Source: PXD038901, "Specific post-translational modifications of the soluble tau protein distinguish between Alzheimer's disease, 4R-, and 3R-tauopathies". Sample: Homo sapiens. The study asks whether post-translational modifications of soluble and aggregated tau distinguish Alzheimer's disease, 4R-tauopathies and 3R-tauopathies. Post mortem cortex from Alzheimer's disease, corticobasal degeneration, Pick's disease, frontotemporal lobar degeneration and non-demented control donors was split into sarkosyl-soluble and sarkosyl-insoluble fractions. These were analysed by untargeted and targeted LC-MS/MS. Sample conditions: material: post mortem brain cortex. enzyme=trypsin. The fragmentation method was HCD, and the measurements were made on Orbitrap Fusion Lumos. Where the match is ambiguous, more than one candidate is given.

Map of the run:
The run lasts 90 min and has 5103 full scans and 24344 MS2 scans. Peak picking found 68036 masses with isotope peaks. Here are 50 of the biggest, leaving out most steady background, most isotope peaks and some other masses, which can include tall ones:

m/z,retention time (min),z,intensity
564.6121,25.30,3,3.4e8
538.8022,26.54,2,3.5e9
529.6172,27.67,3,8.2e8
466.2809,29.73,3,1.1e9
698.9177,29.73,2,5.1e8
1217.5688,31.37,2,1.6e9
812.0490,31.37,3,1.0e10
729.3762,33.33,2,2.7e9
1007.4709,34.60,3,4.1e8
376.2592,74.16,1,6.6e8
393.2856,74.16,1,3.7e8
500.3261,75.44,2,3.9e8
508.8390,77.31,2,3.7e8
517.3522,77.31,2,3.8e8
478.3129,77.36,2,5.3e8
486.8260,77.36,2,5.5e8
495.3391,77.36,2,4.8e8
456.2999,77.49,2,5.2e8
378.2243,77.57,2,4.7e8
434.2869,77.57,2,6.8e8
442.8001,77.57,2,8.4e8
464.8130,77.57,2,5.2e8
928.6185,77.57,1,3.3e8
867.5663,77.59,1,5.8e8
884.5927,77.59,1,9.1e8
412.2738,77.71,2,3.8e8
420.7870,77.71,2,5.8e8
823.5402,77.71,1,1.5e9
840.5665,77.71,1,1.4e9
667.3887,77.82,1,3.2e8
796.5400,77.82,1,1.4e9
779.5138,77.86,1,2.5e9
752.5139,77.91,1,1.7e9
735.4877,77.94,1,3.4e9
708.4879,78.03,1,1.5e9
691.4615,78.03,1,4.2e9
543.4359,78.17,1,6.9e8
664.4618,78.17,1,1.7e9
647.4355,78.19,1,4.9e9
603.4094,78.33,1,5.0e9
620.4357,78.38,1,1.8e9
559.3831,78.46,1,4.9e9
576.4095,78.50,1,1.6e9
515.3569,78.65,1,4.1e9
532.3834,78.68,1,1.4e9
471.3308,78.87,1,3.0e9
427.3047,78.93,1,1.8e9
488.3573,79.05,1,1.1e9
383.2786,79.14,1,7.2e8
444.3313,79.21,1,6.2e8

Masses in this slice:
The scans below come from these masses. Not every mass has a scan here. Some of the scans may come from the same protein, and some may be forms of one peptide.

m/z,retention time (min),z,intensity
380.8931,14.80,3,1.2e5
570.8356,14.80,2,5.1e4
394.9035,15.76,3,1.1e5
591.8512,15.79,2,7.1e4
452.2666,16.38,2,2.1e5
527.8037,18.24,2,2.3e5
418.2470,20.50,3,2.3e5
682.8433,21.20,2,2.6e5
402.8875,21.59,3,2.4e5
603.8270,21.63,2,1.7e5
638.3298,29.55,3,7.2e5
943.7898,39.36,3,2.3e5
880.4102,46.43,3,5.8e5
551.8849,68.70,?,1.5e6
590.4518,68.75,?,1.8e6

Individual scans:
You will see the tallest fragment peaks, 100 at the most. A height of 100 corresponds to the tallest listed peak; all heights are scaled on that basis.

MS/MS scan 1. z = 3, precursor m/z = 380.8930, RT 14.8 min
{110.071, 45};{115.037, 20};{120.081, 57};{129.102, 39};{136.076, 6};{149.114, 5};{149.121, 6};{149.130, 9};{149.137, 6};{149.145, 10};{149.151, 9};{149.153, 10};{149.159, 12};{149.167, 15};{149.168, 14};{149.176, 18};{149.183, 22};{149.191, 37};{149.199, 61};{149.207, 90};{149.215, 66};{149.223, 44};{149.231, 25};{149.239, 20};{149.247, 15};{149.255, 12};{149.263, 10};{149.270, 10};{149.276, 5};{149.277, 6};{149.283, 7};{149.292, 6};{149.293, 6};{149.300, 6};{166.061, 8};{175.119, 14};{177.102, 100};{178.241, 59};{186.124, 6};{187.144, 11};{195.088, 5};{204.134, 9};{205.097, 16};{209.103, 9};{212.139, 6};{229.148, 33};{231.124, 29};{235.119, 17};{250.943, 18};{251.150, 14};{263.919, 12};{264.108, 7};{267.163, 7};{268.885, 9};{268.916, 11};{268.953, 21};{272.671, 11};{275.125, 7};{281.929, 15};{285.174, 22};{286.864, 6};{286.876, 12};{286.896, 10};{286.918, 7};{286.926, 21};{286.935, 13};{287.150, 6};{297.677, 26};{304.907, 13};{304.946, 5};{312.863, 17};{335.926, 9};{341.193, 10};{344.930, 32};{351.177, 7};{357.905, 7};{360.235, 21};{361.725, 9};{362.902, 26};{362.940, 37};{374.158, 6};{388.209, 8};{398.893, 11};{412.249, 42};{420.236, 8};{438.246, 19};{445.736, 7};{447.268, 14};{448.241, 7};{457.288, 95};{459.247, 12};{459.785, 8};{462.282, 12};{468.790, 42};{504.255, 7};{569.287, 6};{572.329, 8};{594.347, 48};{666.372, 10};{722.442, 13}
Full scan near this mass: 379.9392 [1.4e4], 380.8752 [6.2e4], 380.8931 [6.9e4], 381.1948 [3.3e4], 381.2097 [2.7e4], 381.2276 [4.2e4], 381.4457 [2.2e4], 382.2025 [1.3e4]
Peptide matches:
* GFLTKHPGKR | near certain
From: Protein kinase C gamma type (PRKCG, P05129)
Interpreted peaks:
* 175.119 = y1
* 360.235 = y3
* 457.288 = y4
* 229.148 = y4(2+)
* 594.347 = y5
* 297.677 = y5(2+)
* 722.442 = y6
* 361.725 = y6(2+)
* 412.249 = y7(2+)
* 468.790 = y8(2+)
* 312.863 = y8(3+)
* 205.097 = b2
* 459.785 = y8-18(2+)
* 666.372 = b6-18
* 177.102 = a2
* 420.236 = int(KHPG)
* 110.071 = Imm-H
* 120.081 = Imm-F

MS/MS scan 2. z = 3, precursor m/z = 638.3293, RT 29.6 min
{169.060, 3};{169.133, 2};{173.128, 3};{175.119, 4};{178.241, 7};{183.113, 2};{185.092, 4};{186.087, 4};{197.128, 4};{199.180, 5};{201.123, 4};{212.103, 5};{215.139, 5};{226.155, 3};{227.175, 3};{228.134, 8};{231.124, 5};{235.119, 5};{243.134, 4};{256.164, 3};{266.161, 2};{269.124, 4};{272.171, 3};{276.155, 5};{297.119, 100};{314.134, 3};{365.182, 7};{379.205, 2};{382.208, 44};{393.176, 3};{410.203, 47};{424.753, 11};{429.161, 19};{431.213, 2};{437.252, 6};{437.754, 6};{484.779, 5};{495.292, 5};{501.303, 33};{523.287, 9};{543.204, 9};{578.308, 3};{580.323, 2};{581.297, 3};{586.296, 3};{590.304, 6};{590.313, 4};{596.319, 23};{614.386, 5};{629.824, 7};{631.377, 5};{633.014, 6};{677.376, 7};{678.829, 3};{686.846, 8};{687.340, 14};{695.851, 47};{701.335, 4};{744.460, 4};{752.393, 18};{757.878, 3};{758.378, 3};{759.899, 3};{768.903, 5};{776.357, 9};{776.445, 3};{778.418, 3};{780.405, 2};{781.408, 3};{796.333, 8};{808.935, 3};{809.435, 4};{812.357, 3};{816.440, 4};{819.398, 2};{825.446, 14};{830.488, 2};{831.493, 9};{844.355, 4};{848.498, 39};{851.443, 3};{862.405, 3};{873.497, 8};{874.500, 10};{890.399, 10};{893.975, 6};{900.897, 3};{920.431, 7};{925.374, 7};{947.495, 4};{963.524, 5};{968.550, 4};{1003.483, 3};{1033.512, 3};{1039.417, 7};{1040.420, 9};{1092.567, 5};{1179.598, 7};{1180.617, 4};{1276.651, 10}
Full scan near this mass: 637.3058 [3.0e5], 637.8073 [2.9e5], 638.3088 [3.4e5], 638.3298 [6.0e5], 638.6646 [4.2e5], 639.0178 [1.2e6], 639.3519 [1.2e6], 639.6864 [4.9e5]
Peptide matches:
* (-17.03)-QGQIINPSEDPHLPKEK | near certain
From: 2-oxoisovalerate dehydrogenase subunit alpha, mitochondrial (BCKDHA, P12694)
Interpreted peaks:
* 276.155 = y2
* 501.303 = y4
* 614.386 = y5
* 848.498 = y7
* 424.753 = y7(2+)
* 963.524 = y8
* 1092.567 = y9
* 1179.598 = y10
* 590.304 = y10(2+)
* 1276.651 = y11
* 695.851 = y12(2+)
* 752.393 = y13(2+)
* 808.935 = y14(2+)
* 169.060 = b2
* 297.119 = b3
* 410.203 = b4
* 523.287 = b5
* 830.488 = y7-18
* 581.297 = y10-18(2+)
* 629.824 = y11-18(2+)
* 686.846 = y12-18(2+)
* 687.340 = y12-17(2+)
* 393.176 = b4-17
* 269.124 = a3
* 382.208 = a4
* 495.292 = a5
* 185.092 = int(PS)
* 186.087 = int(GQ)
* 199.180 = int(II-28)
* 212.103 = int(NP)
* 226.155 = int(PK)
* 227.175 = int(II)
* 228.134 = int(IN)
* 235.119 = int(PH)
* 314.134 = int(PSE)
* 429.161 = int(PSED)
* 809.435 = y14(2+) iso1

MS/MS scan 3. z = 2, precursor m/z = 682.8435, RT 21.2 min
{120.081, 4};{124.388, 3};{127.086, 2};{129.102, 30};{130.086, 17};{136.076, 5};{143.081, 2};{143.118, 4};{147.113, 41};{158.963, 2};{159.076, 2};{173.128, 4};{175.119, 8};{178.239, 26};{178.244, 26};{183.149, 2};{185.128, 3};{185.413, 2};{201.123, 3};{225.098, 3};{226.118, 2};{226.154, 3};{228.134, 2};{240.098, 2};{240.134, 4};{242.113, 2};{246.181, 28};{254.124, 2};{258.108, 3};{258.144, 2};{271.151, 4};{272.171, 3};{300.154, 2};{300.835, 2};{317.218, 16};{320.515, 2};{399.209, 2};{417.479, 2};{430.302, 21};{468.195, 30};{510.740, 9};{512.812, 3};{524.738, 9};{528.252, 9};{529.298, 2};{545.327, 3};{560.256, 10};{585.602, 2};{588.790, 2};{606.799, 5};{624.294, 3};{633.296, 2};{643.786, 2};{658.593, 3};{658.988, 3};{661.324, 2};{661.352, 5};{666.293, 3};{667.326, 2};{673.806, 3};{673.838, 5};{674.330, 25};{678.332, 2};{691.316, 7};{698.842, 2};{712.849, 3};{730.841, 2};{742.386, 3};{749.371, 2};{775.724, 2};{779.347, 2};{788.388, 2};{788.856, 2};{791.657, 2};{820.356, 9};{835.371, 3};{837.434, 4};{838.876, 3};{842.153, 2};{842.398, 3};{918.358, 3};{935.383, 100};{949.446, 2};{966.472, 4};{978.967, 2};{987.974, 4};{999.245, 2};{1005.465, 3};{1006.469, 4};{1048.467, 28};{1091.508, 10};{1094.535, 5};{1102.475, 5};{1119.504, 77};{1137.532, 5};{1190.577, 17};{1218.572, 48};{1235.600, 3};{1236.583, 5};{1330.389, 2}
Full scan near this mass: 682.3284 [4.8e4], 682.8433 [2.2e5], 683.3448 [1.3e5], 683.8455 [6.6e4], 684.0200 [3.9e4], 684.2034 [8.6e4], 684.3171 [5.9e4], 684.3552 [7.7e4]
Peptide matches:
* NRQEYEDIAVK | near certain
From: UDP-N-acetylglucosamine--peptide N-acetylglucosaminyltransferase 110 kDa subunit (OGT, O15294)
Interpreted peaks:
* 147.113 = y1
* 246.181 = y2
* 317.218 = y3
* 430.302 = y4
* 545.327 = y5
* 837.434 = y7
* 966.472 = y8
* 1094.535 = y9
* 271.151 = b2
* 399.209 = b3
* 528.252 = b4
* 691.316 = b5
* 820.356 = b6
* 935.383 = b7
* 468.195 = b7(2+)
* 1048.467 = b8
* 524.738 = b8(2+)
* 1119.504 = b9
* 560.256 = b9(2+)
* 1218.572 = b10
* 129.102 = y1-18
* 130.086 = y1-17
* 949.446 = y8-17
* 254.124 = b2-17
* 918.358 = b7-17
* 1102.475 = b9-17
* 1091.508 = a9
* 1190.577 = a10
* 673.838 = precursor-18(2+)
* 674.330 = precursor-17(2+)
* 185.128 = int(IA)
* 240.098 = int(QE-18)
* 258.108 = int(QE)
* 300.154 = int(DIA)
* 136.076 = Imm-Y

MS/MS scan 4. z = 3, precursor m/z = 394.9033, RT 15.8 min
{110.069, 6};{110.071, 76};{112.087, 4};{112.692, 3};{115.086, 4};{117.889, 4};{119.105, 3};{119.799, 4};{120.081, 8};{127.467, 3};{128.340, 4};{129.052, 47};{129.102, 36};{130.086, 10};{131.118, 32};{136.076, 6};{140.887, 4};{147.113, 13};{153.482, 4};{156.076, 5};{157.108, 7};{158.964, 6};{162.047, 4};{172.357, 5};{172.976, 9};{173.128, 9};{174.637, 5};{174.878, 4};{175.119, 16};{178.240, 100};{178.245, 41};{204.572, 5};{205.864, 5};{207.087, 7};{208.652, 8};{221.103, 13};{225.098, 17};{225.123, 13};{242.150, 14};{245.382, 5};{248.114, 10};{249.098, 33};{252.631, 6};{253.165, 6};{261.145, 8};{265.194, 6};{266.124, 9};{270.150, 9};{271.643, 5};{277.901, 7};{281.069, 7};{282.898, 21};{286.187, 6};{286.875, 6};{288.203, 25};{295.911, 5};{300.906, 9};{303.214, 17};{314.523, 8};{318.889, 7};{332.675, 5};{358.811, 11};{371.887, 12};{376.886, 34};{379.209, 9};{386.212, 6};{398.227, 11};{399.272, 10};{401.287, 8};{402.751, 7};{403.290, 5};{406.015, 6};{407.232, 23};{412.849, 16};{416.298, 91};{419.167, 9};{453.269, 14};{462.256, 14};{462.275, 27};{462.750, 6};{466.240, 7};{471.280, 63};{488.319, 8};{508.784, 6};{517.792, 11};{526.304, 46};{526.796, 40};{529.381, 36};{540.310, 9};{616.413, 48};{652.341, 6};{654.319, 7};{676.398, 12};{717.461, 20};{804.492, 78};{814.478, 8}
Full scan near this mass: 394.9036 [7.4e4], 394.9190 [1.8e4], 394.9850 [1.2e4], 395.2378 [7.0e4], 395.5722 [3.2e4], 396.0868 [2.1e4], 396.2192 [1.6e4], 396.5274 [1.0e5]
Peptide matches:
* LQHSTSILRK | near certain
From: IQ motif and SEC7 domain-containing protein 1 (IQSEC1, Q6DN90)
Interpreted peaks:
* 147.113 = y1
* 303.214 = y2
* 416.298 = y3
* 208.652 = y3(2+)
* 529.381 = y4
* 265.194 = y4(2+)
* 616.413 = y5
* 717.461 = y6
* 804.492 = y7
* 402.751 = y7(2+)
* 471.280 = y8(2+)
* 314.523 = y8(3+)
* 242.150 = b2
* 379.209 = b3
* 466.240 = b4
* 654.319 = b6
* 129.102 = y1-18
* 130.086 = y1-17
* 286.187 = y2-17
* 399.272 = y3-17
* 462.275 = y8-18(2+)
* 526.304 = y9-18(2+)
* 526.796 = y9-17(2+)
* 225.123 = b2-17
* 207.087 = int(HS-18)
* 225.098 = int(HS)
* 266.124 = int(QH)
* 110.071 = Imm-H
* 112.087 = Imm-R-17

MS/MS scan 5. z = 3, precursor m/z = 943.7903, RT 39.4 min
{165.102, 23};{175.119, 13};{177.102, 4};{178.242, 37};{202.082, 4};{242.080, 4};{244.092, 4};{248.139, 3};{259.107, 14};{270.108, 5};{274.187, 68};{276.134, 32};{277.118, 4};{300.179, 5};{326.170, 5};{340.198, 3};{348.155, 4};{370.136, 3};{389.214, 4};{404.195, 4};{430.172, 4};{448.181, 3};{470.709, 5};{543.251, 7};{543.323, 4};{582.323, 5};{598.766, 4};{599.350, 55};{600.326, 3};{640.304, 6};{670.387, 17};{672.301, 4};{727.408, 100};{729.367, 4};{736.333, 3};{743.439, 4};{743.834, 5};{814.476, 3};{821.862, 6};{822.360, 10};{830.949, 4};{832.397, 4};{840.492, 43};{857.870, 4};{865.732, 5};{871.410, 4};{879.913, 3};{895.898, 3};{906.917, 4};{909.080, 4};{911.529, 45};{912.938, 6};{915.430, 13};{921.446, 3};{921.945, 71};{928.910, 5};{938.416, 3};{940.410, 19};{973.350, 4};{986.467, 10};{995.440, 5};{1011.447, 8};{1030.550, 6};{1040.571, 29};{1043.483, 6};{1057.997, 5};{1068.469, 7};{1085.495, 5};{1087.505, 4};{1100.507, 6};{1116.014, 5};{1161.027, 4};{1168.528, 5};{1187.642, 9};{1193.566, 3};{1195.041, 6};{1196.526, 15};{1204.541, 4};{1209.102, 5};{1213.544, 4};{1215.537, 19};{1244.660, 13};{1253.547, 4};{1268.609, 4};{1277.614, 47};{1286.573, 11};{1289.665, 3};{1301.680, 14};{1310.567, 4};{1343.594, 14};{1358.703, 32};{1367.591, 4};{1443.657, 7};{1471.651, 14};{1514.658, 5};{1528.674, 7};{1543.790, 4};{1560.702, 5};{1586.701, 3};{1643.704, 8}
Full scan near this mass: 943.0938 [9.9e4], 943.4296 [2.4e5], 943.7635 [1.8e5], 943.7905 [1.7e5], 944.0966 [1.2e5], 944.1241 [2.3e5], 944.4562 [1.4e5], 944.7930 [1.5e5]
Peptide matches:
* FQPAREGEAGGDAGQGGGFEALGAPLDVR | near certain
From: Kelch repeat and BTB domain-containing protein 11 (KBTBD11, O94819)
Interpreted peaks:
* 175.119 = y1
* 274.187 = y2
* 389.214 = y3
* 599.350 = y5
* 300.179 = y5(2+)
* 670.387 = y6
* 727.408 = y7
* 840.492 = y8
* 911.529 = y9
* 1040.571 = y10
* 1187.642 = y11
* 1244.660 = y12
* 1301.680 = y13
* 1358.703 = y14
* 1543.790 = y16
* 1193.566 = y25(2+)
* 1277.614 = y27(2+)
* 276.134 = b2
* 600.326 = b5
* 729.367 = b6
* 915.430 = b8
* 986.467 = b9
* 1043.483 = b10
* 1100.507 = b11
* 1215.537 = b12
* 1286.573 = b13
* 1343.594 = b14
* 672.301 = b14(2+)
* 1471.651 = b15
* 736.333 = b15(2+)
* 1528.674 = b16
* 821.862 = b18(2+)
* 995.440 = b21(2+)
* 1116.014 = b24(2+)
* 1268.609 = y27-18(2+)
* 259.107 = b2-17
* 248.139 = a2
* 1443.657 = a15
* 244.092 = int(GDA)
* 277.118 = int(FE)
* 326.170 = int(PLD)
* 348.155 = int(FEA)
* 640.304 = int(PAREGE)
* 822.360 = b18(2+) iso1

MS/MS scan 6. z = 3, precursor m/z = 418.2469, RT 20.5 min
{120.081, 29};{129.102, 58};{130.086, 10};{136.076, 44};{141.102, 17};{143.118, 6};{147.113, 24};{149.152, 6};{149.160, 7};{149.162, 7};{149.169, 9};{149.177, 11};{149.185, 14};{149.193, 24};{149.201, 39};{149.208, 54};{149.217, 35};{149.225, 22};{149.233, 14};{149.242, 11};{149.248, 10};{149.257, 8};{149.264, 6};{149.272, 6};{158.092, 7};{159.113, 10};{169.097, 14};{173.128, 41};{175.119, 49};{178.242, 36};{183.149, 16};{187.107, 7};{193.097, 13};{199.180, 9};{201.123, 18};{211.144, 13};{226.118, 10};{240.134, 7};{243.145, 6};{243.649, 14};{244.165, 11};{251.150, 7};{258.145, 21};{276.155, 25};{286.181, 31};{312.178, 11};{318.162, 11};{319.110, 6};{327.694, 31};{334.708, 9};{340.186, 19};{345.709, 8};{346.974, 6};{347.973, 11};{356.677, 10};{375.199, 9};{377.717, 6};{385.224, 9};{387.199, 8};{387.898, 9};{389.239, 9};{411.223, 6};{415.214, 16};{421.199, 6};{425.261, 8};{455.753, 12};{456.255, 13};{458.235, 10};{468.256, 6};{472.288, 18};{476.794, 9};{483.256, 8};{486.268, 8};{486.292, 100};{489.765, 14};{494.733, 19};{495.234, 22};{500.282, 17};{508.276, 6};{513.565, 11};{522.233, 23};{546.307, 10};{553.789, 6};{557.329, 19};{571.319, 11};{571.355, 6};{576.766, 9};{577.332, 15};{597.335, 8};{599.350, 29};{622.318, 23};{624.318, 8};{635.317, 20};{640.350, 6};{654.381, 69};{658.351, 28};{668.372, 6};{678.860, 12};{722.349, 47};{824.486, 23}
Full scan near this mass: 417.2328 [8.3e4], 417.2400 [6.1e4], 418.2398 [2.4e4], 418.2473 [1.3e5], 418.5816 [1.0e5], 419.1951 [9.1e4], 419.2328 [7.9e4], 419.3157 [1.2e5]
Peptide matches:
* VSNKGLPAPIEK | near certain
From: Immunoglobulin heavy constant gamma 2 (IGHG2, P01859)
Interpreted peaks:
* 147.113 = y1
* 276.155 = y2
* 389.239 = y3
* 486.292 = y4
* 243.649 = y4(2+)
* 557.329 = y5
* 654.381 = y6
* 327.694 = y6(2+)
* 824.486 = y8
* 476.794 = y9(2+)
* 577.332 = y11(2+)
* 385.224 = y11(3+)
* 187.107 = b2
* 486.268 = b5
* 599.350 = b6
* 129.102 = y1-18
* 130.086 = y1-17
* 258.145 = y2-18
* 169.097 = b2-18
* 468.256 = b5-18
* 159.113 = a2
* 571.355 = a6
* 340.186 = int(PIE)
* 387.199 = int(SNKG)
* 411.223 = int(APIE)
* 508.276 = int(PAPIE)

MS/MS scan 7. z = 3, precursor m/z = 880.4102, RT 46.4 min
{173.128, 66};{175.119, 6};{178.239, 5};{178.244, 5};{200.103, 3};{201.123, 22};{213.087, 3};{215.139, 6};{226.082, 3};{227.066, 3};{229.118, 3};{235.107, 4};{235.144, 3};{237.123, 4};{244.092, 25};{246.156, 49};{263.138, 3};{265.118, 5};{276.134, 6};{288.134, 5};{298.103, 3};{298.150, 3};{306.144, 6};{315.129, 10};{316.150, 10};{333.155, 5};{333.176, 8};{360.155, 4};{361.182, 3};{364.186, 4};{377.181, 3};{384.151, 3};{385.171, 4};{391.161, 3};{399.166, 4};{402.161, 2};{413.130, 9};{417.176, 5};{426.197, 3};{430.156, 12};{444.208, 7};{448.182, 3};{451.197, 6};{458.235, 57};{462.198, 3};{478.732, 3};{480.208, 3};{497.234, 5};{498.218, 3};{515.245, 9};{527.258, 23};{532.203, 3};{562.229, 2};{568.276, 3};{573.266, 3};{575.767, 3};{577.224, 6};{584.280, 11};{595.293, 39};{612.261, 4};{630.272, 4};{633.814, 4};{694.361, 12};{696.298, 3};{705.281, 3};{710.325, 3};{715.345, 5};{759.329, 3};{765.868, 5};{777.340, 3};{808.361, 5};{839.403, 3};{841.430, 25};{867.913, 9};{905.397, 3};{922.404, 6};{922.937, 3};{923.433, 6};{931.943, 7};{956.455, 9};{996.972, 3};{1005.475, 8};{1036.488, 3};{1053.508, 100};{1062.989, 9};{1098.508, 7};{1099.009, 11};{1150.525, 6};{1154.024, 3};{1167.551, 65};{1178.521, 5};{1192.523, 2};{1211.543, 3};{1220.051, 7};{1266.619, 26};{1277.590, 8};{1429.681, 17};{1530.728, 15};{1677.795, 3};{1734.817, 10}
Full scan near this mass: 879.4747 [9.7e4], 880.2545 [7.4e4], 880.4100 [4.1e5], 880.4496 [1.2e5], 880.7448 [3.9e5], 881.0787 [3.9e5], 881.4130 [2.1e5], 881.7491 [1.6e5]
Peptide matches:
* SIDQADFQGFTYVNPDFVHPDAR | near certain
From: Protein kinase C gamma type (PRKCG, P05129)
Interpreted peaks:
* 175.119 = y1
* 246.156 = y2
* 361.182 = y3
* 458.235 = y4
* 595.293 = y5
* 298.150 = y5(2+)
* 694.361 = y6
* 841.430 = y7
* 956.455 = y8
* 478.732 = y8(2+)
* 1053.508 = y9
* 527.258 = y9(2+)
* 1167.551 = y10
* 584.280 = y10(2+)
* 1266.619 = y11
* 633.814 = y11(2+)
* 1429.681 = y12
* 715.345 = y12(2+)
* 1530.728 = y13
* 765.868 = y13(2+)
* 1677.795 = y14
* 839.403 = y14(2+)
* 1734.817 = y15
* 867.913 = y15(2+)
* 931.943 = y16(2+)
* 1005.475 = y17(2+)
* 1062.989 = y18(2+)
* 1098.508 = y19(2+)
* 1220.051 = y21(2+)
* 201.123 = b2
* 316.150 = b3
* 444.208 = b4
* 515.245 = b5
* 630.272 = b6
* 777.340 = b7
* 905.397 = b8
* 1036.488 = y9-17
* 1150.525 = y10-17
* 575.767 = y10-17(2+)
* 922.937 = y16-18(2+)
* 923.433 = y16-17(2+)
* 996.972 = y17-17(2+)
* 1154.024 = y20-17(2+)
* 1211.543 = y21-17(2+)
* 426.197 = b4-18
* 497.234 = b5-18
* 498.218 = b5-17
* 612.261 = b6-18
* 759.329 = b7-18
* 1192.523 = b11-18
* 173.128 = a2
* 200.103 = int(QA)
* 213.087 = int(PD)
* 229.118 = int(ID)
* 235.144 = int(YV-28)
* 237.123 = int(TY-28)
* 244.092 = int(DQ)
* 263.138 = int(YV)
* 265.118 = int(TY)
* 276.134 = int(FQ)
* 288.134 = int(GFT-18)
* 306.144 = int(GFT)
* 315.129 = int(DQA)
* 333.155 = int(FQG)
* 360.155 = int(PDF)
* 364.186 = int(TYV)
* 377.181 = int(YVN)
* 391.161 = int(DFQ)
* 430.156 = int(DQAD)
* 448.182 = int(DFQG)
* 462.198 = int(QADF)
* 1099.009 = y19(2+) iso1

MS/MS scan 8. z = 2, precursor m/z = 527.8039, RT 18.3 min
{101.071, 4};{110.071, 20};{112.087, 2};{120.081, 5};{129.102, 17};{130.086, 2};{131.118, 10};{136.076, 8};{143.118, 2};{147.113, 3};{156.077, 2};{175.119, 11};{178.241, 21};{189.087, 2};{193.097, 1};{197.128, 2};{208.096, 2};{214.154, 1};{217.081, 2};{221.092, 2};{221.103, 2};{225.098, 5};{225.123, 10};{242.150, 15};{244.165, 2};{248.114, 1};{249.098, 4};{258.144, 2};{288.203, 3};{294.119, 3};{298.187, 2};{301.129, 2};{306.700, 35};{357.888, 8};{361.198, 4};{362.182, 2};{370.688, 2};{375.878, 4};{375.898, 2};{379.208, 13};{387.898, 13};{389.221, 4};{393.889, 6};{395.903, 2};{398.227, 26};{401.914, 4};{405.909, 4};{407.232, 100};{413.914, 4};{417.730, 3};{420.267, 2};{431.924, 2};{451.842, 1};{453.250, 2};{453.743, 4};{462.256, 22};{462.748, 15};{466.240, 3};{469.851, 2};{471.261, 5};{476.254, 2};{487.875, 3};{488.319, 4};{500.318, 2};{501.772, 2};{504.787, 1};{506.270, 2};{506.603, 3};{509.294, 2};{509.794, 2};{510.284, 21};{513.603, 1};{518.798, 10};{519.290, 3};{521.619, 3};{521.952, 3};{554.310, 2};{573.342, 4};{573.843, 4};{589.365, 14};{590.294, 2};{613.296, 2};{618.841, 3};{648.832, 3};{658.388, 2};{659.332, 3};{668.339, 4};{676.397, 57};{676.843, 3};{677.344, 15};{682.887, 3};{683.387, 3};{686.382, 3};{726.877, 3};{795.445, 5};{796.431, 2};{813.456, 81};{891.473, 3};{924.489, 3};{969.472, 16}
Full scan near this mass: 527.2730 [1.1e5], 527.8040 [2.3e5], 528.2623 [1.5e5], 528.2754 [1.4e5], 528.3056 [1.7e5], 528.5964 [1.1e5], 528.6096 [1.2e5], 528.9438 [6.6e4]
Relative to scan 4, the neutral mass is about 128.09 Da lighter. Shared peaks include that scan's b2, b3 and b4. Moved by the same mass: that scan's y2 to 175.119 (y1 here), y3 to 288.203 (y2 here), y5 to 488.319 (y4 here), y6 to 589.365 (y5 here), y7 to 676.397 (y6 here).
Peptide matches:
* LQHSTSILR | near certain
From: IQ motif and SEC7 domain-containing protein 1 (IQSEC1, Q6DN90)
Interpreted peaks:
* 175.119 = y1
* 288.203 = y2
* 488.319 = y4
* 589.365 = y5
* 676.397 = y6
* 813.456 = y7
* 407.232 = y7(2+)
* 471.261 = y8(2+)
* 242.150 = b2
* 379.208 = b3
* 466.240 = b4
* 658.388 = y6-18
* 795.445 = y7-18
* 796.431 = y7-17
* 398.227 = y7-18(2+)
* 924.489 = y8-17
* 462.256 = y8-18(2+)
* 462.748 = y8-17(2+)
* 225.123 = b2-17
* 361.198 = b3-18
* 362.182 = b3-17
* 214.154 = a2
* 518.798 = precursor-18(2+)
* 519.290 = precursor-17(2+)
* 189.087 = int(ST)
* 225.098 = int(HS)
* 101.071 = Imm-Q
* 110.071 = Imm-H
* 112.087 = Imm-R-17

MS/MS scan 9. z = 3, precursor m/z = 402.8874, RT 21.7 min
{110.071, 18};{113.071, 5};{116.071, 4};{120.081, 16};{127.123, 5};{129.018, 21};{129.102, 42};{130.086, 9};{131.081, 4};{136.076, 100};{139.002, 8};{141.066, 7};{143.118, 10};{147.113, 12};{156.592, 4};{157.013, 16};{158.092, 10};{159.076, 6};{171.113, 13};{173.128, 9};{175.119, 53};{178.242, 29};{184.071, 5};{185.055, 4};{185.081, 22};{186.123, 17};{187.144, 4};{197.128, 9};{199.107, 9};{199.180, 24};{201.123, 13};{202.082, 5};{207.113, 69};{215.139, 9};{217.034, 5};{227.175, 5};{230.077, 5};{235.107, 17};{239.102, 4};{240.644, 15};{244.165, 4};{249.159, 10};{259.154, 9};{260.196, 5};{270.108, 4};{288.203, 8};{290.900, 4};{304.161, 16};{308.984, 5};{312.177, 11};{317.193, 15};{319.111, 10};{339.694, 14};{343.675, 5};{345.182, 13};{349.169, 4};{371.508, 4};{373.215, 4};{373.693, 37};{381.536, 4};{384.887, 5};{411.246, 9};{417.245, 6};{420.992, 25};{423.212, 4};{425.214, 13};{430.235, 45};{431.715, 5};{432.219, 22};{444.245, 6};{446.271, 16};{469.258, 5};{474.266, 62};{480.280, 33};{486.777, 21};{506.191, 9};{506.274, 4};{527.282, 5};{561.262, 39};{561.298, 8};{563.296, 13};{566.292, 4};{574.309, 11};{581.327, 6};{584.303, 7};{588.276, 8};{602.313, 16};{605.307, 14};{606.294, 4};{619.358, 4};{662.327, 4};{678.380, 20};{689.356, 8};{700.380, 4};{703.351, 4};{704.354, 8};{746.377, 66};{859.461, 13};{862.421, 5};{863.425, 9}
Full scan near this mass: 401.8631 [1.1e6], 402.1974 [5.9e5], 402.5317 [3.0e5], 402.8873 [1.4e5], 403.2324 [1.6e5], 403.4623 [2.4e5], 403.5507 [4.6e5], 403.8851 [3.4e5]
Peptide matches:
* AYLLGKEDAAR | near certain
From: Sequestosome-1 (SQSTM1, Q13501)
Interpreted peaks:
* 175.119 = y1
* 317.193 = y3
* 432.219 = y4
* 561.262 = y5
* 689.356 = y6
* 345.182 = y6(2+)
* 746.377 = y7
* 373.693 = y7(2+)
* 859.461 = y8
* 430.235 = y8(2+)
* 486.777 = y9(2+)
* 235.107 = b2
* 158.092 = y1-17
* 207.113 = a2
* 136.076 = Imm-Y

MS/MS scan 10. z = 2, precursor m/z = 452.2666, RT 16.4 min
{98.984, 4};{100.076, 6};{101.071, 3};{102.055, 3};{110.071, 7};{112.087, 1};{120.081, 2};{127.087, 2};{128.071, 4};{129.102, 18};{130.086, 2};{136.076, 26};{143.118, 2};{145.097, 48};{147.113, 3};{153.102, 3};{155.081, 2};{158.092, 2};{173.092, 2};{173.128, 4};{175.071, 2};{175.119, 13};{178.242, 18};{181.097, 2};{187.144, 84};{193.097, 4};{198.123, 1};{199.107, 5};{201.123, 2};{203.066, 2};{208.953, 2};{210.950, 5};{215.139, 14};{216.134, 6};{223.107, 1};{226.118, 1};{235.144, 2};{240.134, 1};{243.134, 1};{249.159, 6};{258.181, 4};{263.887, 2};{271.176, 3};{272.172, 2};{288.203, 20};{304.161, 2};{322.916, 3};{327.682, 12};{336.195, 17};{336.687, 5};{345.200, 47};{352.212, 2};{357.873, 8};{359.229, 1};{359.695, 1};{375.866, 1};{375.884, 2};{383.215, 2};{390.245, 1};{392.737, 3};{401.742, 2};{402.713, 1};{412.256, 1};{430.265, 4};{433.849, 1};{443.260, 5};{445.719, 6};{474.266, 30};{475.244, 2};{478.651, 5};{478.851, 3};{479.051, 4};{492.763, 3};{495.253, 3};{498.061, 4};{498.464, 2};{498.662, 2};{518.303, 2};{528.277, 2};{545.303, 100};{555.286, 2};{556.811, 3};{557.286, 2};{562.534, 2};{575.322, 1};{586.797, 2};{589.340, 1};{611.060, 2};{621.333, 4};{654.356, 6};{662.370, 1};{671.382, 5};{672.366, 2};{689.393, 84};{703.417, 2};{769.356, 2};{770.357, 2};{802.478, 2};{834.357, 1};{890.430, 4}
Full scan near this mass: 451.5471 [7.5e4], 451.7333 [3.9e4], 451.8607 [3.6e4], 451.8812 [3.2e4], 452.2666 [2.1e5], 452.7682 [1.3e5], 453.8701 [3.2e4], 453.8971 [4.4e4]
Peptide matches: not identified

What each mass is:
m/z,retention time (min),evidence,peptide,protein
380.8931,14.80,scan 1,GFLTKHPGKR,PRKCG
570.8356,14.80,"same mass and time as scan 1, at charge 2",GFLTKHPGKR,PRKCG
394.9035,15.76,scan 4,LQHSTSILRK,IQSEC1
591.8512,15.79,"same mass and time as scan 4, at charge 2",LQHSTSILRK,IQSEC1
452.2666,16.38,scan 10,unassigned,-
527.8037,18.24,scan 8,LQHSTSILR,IQSEC1
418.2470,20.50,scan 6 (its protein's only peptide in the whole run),VSNKGLPAPIEK,IGHG2 (rests on one peptide)
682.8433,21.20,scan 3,NRQEYEDIAVK,OGT
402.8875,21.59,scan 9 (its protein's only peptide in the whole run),AYLLGKEDAAR,SQSTM1 (rests on one peptide)
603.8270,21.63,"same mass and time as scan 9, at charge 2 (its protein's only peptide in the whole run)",AYLLGKEDAAR,SQSTM1 (rests on one peptide)
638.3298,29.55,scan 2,(-17.03)-QGQIINPSEDPHLPKEK,BCKDHA
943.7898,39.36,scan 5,FQPAREGEAGGDAGQGGGFEALGAPLDVR,KBTBD11
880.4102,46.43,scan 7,SIDQADFQGFTYVNPDFVHPDAR,PRKCG
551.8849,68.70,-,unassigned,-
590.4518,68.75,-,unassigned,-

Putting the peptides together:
- Scans 1 and 7: 2 peptides of Protein kinase C gamma type (PRKCG, P05129). These scans cover residues 588-597 and 664-686 of its 697 residues.
- Scans 4 and 8: 2 peptides of IQ motif and SEC7 domain-containing protein 1 (IQSEC1, Q6DN90). These scans cover residues 84-93 of its 963 residues.